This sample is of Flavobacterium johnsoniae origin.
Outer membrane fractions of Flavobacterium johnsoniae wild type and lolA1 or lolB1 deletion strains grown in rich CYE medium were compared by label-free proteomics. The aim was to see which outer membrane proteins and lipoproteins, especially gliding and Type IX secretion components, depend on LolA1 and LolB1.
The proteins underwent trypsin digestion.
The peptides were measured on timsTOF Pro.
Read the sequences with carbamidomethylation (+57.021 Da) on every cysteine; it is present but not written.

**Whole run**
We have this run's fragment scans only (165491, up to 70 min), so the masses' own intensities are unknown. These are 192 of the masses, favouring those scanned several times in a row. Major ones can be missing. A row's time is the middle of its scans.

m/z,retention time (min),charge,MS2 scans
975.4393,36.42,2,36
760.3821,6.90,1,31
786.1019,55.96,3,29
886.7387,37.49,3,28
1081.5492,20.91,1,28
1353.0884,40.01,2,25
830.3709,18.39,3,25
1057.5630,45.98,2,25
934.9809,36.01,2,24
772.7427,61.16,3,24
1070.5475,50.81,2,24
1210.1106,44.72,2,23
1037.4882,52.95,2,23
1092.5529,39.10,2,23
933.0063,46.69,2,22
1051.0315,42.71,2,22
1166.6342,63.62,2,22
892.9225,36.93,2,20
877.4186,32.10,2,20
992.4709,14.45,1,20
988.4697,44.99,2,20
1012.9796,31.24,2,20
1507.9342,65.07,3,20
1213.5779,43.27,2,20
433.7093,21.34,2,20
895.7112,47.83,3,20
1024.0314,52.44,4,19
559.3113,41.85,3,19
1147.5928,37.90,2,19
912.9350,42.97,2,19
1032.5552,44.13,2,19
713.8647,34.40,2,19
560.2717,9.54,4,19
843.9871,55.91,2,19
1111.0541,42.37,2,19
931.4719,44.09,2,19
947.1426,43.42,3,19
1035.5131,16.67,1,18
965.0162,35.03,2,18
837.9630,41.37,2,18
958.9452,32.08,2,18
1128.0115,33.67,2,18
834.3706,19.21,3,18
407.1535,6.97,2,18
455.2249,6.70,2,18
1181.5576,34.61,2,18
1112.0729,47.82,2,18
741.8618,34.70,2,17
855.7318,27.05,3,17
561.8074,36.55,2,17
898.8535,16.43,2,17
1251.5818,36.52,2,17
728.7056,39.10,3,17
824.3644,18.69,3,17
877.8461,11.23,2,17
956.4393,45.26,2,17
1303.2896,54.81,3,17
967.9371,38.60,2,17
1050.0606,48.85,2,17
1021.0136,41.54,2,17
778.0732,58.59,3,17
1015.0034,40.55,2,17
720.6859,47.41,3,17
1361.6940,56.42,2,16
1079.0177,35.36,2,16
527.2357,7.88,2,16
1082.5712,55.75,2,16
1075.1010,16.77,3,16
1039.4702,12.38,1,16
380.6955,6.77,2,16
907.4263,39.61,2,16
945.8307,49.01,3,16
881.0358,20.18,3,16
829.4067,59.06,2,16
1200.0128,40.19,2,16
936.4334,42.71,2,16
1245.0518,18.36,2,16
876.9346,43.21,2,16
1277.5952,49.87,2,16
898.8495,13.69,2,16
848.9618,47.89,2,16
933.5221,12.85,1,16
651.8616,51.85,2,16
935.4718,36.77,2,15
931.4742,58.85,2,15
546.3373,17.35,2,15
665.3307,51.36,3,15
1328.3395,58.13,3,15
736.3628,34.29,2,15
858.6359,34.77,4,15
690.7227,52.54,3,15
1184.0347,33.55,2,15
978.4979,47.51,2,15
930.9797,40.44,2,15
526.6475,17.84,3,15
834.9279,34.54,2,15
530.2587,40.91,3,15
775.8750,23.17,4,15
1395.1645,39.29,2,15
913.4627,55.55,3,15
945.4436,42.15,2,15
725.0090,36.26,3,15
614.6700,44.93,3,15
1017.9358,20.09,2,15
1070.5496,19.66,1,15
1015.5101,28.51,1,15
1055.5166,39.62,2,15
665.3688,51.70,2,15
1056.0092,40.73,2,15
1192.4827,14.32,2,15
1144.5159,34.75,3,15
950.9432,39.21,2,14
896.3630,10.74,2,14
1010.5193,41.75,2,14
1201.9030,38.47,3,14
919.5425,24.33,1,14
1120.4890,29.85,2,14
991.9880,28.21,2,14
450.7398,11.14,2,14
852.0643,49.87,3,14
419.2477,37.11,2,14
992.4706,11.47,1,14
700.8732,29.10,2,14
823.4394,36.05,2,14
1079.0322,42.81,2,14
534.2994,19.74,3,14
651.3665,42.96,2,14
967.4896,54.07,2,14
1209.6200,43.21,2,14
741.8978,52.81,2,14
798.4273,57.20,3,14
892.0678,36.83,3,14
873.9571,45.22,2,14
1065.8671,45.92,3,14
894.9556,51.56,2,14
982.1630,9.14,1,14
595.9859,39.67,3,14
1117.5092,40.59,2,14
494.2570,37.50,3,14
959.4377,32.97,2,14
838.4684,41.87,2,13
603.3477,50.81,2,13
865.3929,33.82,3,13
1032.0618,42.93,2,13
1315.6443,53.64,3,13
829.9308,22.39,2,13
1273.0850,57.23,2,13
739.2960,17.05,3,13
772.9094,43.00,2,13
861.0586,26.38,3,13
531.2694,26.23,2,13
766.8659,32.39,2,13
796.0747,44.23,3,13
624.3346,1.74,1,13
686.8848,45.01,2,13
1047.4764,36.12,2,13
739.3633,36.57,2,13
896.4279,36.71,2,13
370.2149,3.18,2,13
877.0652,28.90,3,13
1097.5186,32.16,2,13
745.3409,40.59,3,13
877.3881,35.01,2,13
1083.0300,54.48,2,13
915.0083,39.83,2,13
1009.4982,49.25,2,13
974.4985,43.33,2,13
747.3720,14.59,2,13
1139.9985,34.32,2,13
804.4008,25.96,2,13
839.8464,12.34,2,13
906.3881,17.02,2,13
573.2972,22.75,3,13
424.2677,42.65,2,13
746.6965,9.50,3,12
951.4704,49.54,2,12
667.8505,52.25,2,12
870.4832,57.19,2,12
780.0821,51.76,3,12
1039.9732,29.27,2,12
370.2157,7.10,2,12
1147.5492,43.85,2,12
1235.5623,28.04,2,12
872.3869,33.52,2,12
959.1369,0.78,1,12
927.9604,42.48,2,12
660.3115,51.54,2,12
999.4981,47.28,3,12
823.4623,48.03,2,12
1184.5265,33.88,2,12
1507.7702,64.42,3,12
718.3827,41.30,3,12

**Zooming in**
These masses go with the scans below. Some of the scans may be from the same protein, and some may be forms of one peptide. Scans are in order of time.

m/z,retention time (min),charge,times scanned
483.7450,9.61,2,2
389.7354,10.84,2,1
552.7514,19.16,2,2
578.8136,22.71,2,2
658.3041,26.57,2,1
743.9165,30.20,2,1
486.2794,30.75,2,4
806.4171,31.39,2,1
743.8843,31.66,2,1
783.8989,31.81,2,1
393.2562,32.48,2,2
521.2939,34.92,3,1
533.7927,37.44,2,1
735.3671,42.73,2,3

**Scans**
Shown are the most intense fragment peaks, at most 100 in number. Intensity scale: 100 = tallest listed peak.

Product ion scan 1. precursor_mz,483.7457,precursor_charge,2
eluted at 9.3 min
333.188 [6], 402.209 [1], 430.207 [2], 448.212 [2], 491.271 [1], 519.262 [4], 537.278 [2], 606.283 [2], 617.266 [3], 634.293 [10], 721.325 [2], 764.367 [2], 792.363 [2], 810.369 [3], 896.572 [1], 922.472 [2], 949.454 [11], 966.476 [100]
Matches:
#1 GFKDADWK: probable
Ion assignments: 333.188 b(3) | 430.207 b(4)-18 | 448.212 b(4) | 519.262 b(5) | 617.266 b(6)-17 | 634.293 b(6)

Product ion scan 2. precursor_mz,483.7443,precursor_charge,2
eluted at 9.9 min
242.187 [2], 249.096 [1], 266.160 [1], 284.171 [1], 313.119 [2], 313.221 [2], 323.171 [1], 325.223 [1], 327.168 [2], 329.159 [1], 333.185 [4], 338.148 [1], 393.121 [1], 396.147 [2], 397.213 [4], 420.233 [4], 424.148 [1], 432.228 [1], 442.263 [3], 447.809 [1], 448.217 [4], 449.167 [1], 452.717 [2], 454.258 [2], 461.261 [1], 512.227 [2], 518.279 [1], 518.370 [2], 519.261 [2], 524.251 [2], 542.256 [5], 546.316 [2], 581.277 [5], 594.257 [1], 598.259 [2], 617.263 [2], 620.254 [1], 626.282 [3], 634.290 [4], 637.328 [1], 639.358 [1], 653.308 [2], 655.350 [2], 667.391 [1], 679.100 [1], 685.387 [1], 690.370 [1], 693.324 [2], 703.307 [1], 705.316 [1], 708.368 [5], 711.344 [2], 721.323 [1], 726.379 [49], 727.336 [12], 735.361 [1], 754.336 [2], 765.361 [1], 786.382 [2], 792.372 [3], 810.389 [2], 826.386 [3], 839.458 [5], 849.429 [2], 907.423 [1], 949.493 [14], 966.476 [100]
The same precursor as scan 1. Shared peaks include scan 1's b(4), b(5) and b(6).
Matches:
#1 GFKDADWK: favoured
Ion assignments: 448.217 b(4) | 519.261 b(5) | 617.263 b(6)-17 | 634.290 b(6)
Probably mixed in: KIAIEEHK, charge 2, m/z 484.28; its peaks: 242.187 b(2) | 284.171 y(2) | 313.221 b(3) | 542.256 y(4) | 726.379 y(6) | 839.458 y(7)

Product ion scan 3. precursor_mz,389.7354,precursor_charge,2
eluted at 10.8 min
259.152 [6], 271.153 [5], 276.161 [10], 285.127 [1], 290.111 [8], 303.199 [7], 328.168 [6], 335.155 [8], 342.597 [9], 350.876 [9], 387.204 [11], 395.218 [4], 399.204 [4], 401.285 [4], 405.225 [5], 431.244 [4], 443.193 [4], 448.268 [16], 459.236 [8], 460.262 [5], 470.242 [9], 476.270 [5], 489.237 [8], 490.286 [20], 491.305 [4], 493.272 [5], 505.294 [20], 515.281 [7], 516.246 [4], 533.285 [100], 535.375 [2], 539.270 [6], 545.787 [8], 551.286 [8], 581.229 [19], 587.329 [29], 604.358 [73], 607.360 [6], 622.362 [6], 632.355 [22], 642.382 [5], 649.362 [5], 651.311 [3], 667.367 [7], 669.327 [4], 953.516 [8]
Matches:
#1 RFTAGVK: probable
Ion assignments: 303.199 y(3) | 405.225 b(3) | 448.268 a(4) | 459.236 b(4)-17 | 476.270 b(4) | 505.294 a(5) | 515.281 b(5)-18 | 533.285 b(5) | 604.358 a(6) | 622.362 y(6) | 632.355 b(6)

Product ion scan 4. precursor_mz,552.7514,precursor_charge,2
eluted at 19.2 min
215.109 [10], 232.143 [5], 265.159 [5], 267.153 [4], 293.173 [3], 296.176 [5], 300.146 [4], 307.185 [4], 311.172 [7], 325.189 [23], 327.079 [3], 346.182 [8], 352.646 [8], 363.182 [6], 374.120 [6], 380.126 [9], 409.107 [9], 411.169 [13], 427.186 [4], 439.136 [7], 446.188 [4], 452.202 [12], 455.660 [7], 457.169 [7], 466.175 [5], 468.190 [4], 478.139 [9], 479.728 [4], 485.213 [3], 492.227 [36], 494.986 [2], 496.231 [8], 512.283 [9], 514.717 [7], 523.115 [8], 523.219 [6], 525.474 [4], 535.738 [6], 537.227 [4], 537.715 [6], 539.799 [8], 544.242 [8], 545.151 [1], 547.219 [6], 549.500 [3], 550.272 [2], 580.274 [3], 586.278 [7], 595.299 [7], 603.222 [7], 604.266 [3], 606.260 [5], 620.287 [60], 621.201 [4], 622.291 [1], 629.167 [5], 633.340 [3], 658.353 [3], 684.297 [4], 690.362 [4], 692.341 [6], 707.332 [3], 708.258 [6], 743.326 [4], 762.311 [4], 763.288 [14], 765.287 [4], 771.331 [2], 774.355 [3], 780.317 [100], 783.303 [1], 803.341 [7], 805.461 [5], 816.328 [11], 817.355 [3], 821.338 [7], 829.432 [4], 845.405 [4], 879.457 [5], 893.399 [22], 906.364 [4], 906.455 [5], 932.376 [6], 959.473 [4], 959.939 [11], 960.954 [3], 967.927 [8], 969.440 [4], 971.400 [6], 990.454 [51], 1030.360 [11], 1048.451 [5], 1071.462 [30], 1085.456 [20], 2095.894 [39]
Matches:
#1 NPICQEMGR: secure
Ion assignments: 232.143 y(2) | 325.189 b(3) | 363.182 y(3) | 468.190 b(4)-17 | 485.213 b(4) | 492.227 y(4) | 544.242 precursor-17^2 | 620.287 y(5) | 762.311 y(6)-18 | 763.288 y(6)-17 | 780.317 y(6) | 893.399 y(7) | 990.454 y(8)

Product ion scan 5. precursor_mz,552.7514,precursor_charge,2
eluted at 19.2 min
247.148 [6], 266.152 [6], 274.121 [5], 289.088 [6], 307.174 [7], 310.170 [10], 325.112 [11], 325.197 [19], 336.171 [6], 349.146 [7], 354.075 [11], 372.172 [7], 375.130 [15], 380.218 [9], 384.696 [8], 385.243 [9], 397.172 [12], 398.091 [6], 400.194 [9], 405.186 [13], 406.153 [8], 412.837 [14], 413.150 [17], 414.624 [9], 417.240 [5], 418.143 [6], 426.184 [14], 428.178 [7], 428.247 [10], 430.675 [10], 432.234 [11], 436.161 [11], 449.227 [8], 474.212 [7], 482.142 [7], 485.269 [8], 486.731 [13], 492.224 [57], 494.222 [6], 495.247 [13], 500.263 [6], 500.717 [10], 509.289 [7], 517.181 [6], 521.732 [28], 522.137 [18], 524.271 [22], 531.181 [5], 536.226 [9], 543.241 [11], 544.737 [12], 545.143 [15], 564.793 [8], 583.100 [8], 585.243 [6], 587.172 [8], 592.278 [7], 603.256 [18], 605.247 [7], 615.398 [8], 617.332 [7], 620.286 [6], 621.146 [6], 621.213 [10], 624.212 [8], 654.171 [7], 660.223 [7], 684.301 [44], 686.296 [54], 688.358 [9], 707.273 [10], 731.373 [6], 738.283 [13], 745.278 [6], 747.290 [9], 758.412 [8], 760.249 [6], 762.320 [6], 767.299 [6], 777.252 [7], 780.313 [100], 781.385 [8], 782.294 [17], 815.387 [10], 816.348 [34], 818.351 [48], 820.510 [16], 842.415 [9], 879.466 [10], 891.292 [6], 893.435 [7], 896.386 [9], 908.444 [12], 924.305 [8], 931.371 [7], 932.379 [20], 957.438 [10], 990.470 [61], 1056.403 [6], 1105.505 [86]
Same precursor as scan 4 and at about the same time. Recurring here: that scan's y(4), y(5) and y(6).
Matches:
#1 NPICQEMGR: probable
Ion assignments: 307.174 b(3)-18 | 474.212 y(4)-18 | 486.731 y(8)-18^2 | 492.224 y(4) | 603.256 y(5)-17 | 620.286 y(5) | 780.313 y(6)

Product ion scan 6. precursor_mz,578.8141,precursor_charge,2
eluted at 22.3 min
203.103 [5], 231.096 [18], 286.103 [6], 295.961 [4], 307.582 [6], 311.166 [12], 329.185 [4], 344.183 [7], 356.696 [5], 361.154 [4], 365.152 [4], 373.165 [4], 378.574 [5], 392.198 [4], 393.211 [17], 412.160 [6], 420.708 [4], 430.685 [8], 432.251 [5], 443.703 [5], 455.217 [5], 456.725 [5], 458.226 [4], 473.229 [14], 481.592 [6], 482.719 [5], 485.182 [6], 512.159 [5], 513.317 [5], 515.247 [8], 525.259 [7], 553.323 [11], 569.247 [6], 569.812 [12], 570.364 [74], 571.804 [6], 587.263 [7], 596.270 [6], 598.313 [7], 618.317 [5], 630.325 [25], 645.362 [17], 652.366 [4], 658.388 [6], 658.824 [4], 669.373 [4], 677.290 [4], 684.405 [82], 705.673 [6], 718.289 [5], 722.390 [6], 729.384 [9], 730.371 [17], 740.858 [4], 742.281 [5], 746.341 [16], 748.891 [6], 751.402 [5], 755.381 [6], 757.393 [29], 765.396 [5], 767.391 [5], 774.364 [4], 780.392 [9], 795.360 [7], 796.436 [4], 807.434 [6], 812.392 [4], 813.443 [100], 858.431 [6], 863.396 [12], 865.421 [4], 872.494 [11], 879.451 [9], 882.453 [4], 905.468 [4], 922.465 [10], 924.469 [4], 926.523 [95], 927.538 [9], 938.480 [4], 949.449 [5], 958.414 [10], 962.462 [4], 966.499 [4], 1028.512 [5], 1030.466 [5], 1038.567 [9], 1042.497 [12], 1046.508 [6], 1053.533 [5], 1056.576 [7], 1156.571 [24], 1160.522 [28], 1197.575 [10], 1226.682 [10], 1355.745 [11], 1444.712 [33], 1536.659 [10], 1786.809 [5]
Matches:
#1 TEIENPVVQK: secure
Ion assignments: 203.103 a(2) | 231.096 b(2) | 344.183 b(3) | 455.217 b(4)-18 | 473.229 b(4) | 569.247 b(5)-18 | 569.812 precursor-18^2 | 570.364 y(5) | 587.263 b(5) | 684.405 y(6) | 813.443 y(7) | 865.421 b(8)-17 | 882.453 b(8) | 926.523 y(8) | 1038.567 y(9)-17

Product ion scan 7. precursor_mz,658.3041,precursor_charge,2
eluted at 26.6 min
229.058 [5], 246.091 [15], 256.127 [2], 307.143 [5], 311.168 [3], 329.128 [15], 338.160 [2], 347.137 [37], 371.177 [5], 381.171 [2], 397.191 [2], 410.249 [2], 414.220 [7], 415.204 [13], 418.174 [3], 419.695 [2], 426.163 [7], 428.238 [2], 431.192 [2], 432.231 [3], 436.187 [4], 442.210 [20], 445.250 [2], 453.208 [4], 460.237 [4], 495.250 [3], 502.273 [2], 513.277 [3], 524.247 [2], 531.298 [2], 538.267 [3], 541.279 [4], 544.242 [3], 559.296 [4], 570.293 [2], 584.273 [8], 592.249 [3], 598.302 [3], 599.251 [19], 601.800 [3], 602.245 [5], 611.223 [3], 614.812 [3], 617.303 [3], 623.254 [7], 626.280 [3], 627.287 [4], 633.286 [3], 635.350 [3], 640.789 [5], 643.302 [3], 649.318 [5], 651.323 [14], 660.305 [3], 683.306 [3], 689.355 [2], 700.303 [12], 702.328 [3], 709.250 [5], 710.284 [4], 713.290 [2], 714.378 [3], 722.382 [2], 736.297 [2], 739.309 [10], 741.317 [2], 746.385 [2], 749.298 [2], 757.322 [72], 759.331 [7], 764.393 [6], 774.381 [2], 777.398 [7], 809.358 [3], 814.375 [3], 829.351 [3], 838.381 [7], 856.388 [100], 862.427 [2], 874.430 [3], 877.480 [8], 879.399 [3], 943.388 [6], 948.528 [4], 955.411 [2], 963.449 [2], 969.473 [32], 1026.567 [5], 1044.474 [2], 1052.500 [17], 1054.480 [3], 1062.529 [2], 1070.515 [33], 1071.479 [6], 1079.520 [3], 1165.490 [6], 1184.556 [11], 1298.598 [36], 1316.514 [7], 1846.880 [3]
Matches:
#1 MNTIVGTYECK: secure
Ion assignments: 246.091 b(2) | 307.143 y(2) | 329.128 b(3)-18 | 347.137 b(3) | 418.174 y(3)-18 | 419.695 y(7)-18^2 | 436.187 y(3) | 442.210 b(4)-18 | 531.298 a(5) | 541.279 b(5)-18 | 559.296 b(5) | 584.273 y(10)-17^2 | 598.302 b(6)-18 | 599.251 y(4) | 700.303 y(5) | 739.309 y(6)-18 | 757.322 y(6) | 838.381 y(7)-18 | 856.388 y(7) | 862.427 b(8)-18 | 969.473 y(8) | 1052.500 y(9)-18 | 1070.515 y(9) | 1184.556 y(10)

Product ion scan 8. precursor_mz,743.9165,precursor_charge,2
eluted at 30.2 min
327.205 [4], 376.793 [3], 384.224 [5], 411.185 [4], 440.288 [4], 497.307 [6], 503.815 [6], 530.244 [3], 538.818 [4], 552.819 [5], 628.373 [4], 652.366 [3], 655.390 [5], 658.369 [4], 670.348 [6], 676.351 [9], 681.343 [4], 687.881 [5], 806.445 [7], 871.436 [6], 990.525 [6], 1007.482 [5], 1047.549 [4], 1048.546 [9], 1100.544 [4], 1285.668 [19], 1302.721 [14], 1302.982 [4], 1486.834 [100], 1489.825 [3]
Matches:
#1 LAIAAGWKPETTTK: probable
Ion assignments: 327.205 int AIAA | 440.288 b(5) | 497.307 b(6) | 530.244 int PETTT | 676.351 y(6) | 990.525 y(8) | 1047.549 y(9) | 1285.668 y(12)-17 | 1486.834 precursor

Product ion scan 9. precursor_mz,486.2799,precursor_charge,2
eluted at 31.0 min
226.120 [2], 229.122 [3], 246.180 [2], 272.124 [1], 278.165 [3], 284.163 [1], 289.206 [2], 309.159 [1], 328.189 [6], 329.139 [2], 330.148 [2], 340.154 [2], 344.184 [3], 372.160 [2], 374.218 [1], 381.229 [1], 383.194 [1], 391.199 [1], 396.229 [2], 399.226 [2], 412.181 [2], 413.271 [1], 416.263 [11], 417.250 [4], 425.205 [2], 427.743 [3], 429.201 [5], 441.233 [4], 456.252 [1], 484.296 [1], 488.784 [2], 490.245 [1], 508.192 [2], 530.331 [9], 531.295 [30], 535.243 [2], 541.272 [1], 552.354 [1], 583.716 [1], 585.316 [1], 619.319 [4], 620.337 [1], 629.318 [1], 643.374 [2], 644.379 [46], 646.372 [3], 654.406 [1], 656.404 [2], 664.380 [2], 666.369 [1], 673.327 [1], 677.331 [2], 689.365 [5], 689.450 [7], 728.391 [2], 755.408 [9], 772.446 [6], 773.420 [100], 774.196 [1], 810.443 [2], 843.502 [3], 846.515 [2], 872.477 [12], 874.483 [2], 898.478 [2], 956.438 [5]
Matches:
#1 VVEIDALGR: secure
Ion assignments: 229.122 int VE | 328.189 b(3) | 416.263 y(4) | 427.743 y(8)-18^2 | 429.201 int EIDA | 531.295 y(5) | 644.379 y(6) | 755.408 y(7)-18 | 773.420 y(7) | 872.477 y(8)

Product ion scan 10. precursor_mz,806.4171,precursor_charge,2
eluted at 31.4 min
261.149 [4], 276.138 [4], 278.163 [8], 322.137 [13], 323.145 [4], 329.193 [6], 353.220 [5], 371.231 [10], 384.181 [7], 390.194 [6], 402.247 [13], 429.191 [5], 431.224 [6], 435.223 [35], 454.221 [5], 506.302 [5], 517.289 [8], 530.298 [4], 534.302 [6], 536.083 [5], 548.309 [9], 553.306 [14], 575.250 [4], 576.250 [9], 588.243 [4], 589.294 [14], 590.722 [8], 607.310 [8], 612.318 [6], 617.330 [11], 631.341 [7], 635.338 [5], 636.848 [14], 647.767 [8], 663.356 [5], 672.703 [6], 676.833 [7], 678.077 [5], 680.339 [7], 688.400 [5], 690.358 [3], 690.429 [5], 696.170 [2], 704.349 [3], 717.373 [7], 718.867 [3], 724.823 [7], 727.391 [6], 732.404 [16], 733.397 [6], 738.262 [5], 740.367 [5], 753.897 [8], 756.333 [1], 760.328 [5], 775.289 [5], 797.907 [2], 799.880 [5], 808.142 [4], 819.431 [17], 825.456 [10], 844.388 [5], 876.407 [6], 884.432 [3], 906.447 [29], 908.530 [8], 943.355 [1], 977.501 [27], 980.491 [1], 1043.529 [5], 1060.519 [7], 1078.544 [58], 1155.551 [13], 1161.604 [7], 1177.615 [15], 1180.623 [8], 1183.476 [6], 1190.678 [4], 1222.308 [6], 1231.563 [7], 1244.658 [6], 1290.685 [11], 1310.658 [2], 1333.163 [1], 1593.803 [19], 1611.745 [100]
Matches:
#1 SAYLVTASSTADLANK: secure
Ion assignments: 322.137 b(3) | 435.223 b(4) | 506.302 a(5) | 534.302 b(5) | 617.330 b(6)-18 | 631.341 y(6) | 635.338 b(6) | 636.848 y(13)-18^2 | 718.867 y(14)-17^2 | 727.391 y(14)^2 | 753.897 y(15)-18^2 | 797.907 precursor-17^2 | 819.431 y(8) | 906.447 y(9) | 977.501 y(10) | 1060.519 y(11)-18 | 1078.544 y(11) | 1177.615 y(12) | 1290.685 y(13)

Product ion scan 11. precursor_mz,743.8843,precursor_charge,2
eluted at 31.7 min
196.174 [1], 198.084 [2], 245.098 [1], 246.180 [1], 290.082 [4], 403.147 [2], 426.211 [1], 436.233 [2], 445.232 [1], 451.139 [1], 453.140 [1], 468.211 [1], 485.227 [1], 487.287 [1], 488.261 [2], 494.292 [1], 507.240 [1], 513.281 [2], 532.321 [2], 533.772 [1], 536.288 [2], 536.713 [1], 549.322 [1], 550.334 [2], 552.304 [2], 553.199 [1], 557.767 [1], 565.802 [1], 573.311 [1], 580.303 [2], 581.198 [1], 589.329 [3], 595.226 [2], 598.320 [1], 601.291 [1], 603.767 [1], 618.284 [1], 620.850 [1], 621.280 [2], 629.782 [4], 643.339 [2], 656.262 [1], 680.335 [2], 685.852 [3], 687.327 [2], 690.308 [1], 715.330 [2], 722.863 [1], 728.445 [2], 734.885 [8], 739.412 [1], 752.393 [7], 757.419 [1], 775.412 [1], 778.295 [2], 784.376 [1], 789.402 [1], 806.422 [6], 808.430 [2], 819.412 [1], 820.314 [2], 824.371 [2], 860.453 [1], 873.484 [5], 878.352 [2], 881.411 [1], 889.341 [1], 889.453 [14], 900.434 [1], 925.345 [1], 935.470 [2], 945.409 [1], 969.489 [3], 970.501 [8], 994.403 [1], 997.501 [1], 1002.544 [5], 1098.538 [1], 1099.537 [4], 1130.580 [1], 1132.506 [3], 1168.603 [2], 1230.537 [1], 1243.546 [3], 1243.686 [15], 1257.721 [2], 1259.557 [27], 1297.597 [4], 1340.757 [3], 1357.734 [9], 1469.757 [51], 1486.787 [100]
Matches:
#1 QDIQIHYVSLDR: secure
Ion assignments: 436.233 y(7)-18^2 | 445.232 y(7)^2 | 468.211 b(4)-17 | 485.227 b(4) | 533.772 b(9)-18^2 | 565.802 y(9)^2 | 580.303 b(5)-18 | 589.329 y(5) | 598.320 b(5) | 734.885 precursor-18^2 | 752.393 y(6) | 881.411 b(7)-17 | 889.453 y(7) | 997.501 b(8) | 1002.544 y(8) | 1130.580 y(9) | 1243.686 y(10)
Probably mixed in: LLCEYQELTSTK, charge 2, m/z 742.87; its peaks: 549.322 y(5) | 806.422 y(7) | 969.489 y(8) | 1098.538 y(9)

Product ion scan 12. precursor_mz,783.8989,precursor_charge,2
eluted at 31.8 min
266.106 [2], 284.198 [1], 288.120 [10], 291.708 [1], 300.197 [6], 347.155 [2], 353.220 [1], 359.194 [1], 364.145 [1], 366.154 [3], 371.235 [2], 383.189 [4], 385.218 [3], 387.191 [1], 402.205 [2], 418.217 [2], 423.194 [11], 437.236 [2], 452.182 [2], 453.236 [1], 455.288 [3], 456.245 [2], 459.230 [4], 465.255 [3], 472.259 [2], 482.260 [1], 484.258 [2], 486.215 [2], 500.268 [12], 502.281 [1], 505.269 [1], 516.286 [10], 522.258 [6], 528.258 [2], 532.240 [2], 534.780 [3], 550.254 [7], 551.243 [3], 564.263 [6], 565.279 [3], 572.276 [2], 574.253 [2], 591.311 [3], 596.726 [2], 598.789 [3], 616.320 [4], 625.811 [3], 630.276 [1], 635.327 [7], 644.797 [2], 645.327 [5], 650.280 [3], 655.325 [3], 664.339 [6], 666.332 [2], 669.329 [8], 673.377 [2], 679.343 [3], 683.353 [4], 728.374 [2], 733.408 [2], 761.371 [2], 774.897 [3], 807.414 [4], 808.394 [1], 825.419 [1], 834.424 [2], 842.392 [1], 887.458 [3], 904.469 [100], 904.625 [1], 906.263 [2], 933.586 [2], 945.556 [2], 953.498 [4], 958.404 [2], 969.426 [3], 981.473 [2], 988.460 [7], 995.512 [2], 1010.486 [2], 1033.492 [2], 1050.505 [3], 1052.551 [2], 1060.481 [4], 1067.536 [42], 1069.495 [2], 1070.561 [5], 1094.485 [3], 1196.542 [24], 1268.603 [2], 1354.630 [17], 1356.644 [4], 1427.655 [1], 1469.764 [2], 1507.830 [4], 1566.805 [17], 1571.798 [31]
Matches:
#1 VLSAEYPQYLNNR: secure
Ion assignments: 288.120 int SAE | 300.197 b(3) | 353.220 b(4)-18 | 371.235 b(4) | 482.260 b(5)-18 | 500.268 b(5) | 516.286 y(4) | 598.789 y(9)^2 | 645.327 b(6)-18 | 679.343 y(5) | 774.897 precursor-18^2 | 807.414 y(6) | 904.469 y(7) | 1033.492 b(9)-18 | 1050.505 y(8)-17 | 1067.536 y(8) | 1354.630 y(11) | 1566.805 precursor

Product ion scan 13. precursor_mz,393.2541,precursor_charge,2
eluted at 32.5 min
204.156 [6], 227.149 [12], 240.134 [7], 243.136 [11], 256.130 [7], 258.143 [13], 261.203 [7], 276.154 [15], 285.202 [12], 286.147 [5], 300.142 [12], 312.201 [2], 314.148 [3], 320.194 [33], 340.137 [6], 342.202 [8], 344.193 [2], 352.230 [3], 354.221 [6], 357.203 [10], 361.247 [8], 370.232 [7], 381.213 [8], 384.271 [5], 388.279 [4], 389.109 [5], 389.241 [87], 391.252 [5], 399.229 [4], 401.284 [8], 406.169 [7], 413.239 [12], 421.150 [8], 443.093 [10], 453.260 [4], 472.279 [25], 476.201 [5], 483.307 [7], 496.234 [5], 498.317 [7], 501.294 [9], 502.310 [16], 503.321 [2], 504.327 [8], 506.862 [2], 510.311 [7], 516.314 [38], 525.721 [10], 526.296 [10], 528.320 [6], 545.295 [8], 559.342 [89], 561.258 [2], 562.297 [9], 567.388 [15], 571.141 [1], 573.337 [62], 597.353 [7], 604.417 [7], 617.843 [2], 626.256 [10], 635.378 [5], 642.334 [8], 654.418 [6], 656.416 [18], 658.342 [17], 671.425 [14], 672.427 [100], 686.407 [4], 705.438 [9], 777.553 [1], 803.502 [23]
Matches: unidentified

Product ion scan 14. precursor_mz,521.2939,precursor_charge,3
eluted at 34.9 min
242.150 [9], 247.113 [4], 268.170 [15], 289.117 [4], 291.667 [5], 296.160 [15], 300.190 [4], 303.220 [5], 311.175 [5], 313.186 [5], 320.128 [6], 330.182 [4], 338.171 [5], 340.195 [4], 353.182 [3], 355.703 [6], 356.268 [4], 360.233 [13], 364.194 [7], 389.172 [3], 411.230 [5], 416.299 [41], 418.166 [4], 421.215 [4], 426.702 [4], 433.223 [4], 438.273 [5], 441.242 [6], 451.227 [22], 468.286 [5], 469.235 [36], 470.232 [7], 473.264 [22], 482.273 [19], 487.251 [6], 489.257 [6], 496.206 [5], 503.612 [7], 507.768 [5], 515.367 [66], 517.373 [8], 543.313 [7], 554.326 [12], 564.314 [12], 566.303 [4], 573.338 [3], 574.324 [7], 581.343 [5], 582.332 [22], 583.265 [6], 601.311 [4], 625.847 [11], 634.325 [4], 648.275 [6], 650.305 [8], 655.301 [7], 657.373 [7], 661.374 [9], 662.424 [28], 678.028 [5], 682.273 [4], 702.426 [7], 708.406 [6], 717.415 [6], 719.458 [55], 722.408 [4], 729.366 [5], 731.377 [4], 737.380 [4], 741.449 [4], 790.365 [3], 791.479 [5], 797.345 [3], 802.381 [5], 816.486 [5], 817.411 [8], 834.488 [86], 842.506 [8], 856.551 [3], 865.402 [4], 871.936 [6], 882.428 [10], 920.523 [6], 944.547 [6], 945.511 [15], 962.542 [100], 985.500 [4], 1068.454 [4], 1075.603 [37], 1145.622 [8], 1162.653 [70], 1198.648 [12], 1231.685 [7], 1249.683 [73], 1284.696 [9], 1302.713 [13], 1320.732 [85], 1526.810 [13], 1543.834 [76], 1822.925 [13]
Matches:
#1 QLASSLQDGFVLKR: secure
Ion assignments: 242.150 b(2) | 296.160 b(3)-17 | 313.186 b(3) | 360.233 y(6)^2 | 416.299 y(3) | 469.235 b(5)-18 | 470.232 b(5)-17 | 473.264 y(8)-17^2 | 487.251 b(5) | 515.367 y(4) | 582.332 b(6)-18 | 662.424 y(5) | 702.426 y(6)-17 | 708.406 y(13)-18^2 | 717.415 y(13)^2 | 719.458 y(6) | 816.486 y(7)-18 | 834.488 y(7) | 882.428 b(9)-18 | 944.547 y(8)-18 | 945.511 y(8)-17 | 962.542 y(8) | 1145.622 y(10)-17 | 1162.653 y(10) | 1231.685 y(11)-18 | 1249.683 y(11) | 1302.713 y(12)-18 | 1320.732 y(12)

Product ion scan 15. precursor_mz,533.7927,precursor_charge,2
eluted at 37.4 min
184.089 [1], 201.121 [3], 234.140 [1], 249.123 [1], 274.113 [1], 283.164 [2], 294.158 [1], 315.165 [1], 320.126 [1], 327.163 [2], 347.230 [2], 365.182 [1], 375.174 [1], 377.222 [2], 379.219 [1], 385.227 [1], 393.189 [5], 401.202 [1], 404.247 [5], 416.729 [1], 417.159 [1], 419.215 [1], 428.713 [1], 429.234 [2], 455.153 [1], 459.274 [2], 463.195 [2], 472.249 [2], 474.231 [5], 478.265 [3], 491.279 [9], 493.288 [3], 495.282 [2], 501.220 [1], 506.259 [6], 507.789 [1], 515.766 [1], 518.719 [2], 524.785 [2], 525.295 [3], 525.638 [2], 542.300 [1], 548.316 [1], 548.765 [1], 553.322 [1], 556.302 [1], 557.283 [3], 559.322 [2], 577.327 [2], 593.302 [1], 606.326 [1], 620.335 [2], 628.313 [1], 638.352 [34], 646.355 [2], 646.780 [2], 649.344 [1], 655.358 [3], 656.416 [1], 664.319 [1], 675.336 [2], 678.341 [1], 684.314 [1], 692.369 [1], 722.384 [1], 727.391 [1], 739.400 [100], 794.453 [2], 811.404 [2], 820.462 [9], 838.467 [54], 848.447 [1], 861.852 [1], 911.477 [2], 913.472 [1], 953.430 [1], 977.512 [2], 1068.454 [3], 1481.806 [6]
Matches:
#1 DLVTFSGISK: secure
Ion assignments: 201.121 a(2) | 249.123 int TF | 347.230 y(3) | 404.247 y(4) | 429.234 b(4) | 491.279 y(5) | 524.785 precursor-18^2 | 620.335 y(6)-18 | 638.352 y(6) | 739.400 y(7) | 820.462 y(8)-18 | 838.467 y(8)

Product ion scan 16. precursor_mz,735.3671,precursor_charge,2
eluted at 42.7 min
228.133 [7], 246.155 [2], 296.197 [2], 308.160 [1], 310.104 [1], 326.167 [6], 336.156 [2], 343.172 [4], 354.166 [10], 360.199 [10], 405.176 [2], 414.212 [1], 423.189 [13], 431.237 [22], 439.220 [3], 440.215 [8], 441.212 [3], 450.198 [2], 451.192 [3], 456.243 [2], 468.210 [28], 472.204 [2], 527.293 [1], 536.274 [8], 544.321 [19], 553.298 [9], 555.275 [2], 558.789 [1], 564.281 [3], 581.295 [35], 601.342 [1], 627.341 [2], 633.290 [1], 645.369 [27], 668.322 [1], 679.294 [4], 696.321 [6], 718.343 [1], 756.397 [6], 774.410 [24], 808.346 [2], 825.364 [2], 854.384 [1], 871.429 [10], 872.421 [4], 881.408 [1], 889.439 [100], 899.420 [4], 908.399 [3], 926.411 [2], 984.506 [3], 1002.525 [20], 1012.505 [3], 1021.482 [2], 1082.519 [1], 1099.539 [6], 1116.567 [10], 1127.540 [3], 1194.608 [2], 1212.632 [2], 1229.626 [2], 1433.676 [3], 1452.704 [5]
Against scan 11, this peptide measures about 17.03 Da lighter. Shared peaks include that scan's y(7) and y(8). Shifted by that mass: that scan's b(5) to 581.295.
Matches:
#1 [-17.0265]-QDIQIHYVSLDR: favoured
Ion assignments: 414.212 int IHY | 441.212 b(7)^2 | 450.198 b(4)-18 | 468.210 b(4) | 581.295 b(5) | 718.343 b(6) | 871.429 y(7)-18 | 872.421 y(7)-17 | 881.408 b(7) | 889.439 y(7) | 984.506 y(8)-18 | 1002.525 y(8)

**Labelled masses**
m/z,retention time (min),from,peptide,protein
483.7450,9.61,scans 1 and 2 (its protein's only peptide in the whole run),GFKDADWK,alpha-L-rhamnosidase (A0A1J7C3B8) (rests on one peptide)
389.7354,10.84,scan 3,RFTAGVK,mraZ
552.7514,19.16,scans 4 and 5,NPICQEMGR,Sulfite reductase (Ferredoxin) (A0A1M5GIU7)
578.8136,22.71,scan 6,TEIENPVVQK,Sulfite reductase (Ferredoxin) (A0A1M5GIU7)
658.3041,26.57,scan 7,MNTIVGTYECK,mraZ
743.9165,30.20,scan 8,LAIAAGWKPETTTK,beta-N-acetylhexosaminidase (A5FIA4)
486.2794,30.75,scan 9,VVEIDALGR,mraZ
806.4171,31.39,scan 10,SAYLVTASSTADLANK,beta-N-acetylhexosaminidase (A5FIA4)
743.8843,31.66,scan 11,QDIQIHYVSLDR,Sulfite reductase (Ferredoxin) (A0A1M5GIU7)
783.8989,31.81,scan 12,VLSAEYPQYLNNR,Sulfite reductase (Ferredoxin) (A0A1M5GIU7)
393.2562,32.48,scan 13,unknown,-
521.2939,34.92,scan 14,QLASSLQDGFVLKR,mraZ
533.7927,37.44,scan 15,DLVTFSGISK,mraZ
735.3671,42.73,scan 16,[-17.0265]-QDIQIHYVSLDR (uncertain),"Sulfite reductase (Ferredoxin) (A0A1M5GIU7), if the peptide is right"

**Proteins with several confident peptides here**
- Scans 3, 7, 9, 14 and 15: 5 peptides of Transcriptional regulator MraZ (mraZ, A0A1M5FTU9). These scans cover residues 1-11, 27-40, 78-93 and 99-108 of its 157 residues.
- Scans 4, 5, 6, 11 and 12: 4 peptides of Sulfite reductase (Ferredoxin) (SAMN05444388_101434, A0A1M5GIU7). These scans cover residues 6-15, 92-103, 159-167 and 425-437 of its 696 residues. Scan 16 may belong here too.
- Scans 8 and 10: 2 peptides of beta-N-acetylhexosaminidase (Fjoh_2039, A5FIA4). These scans cover residues 72-85 and 542-557 of its 772 residues.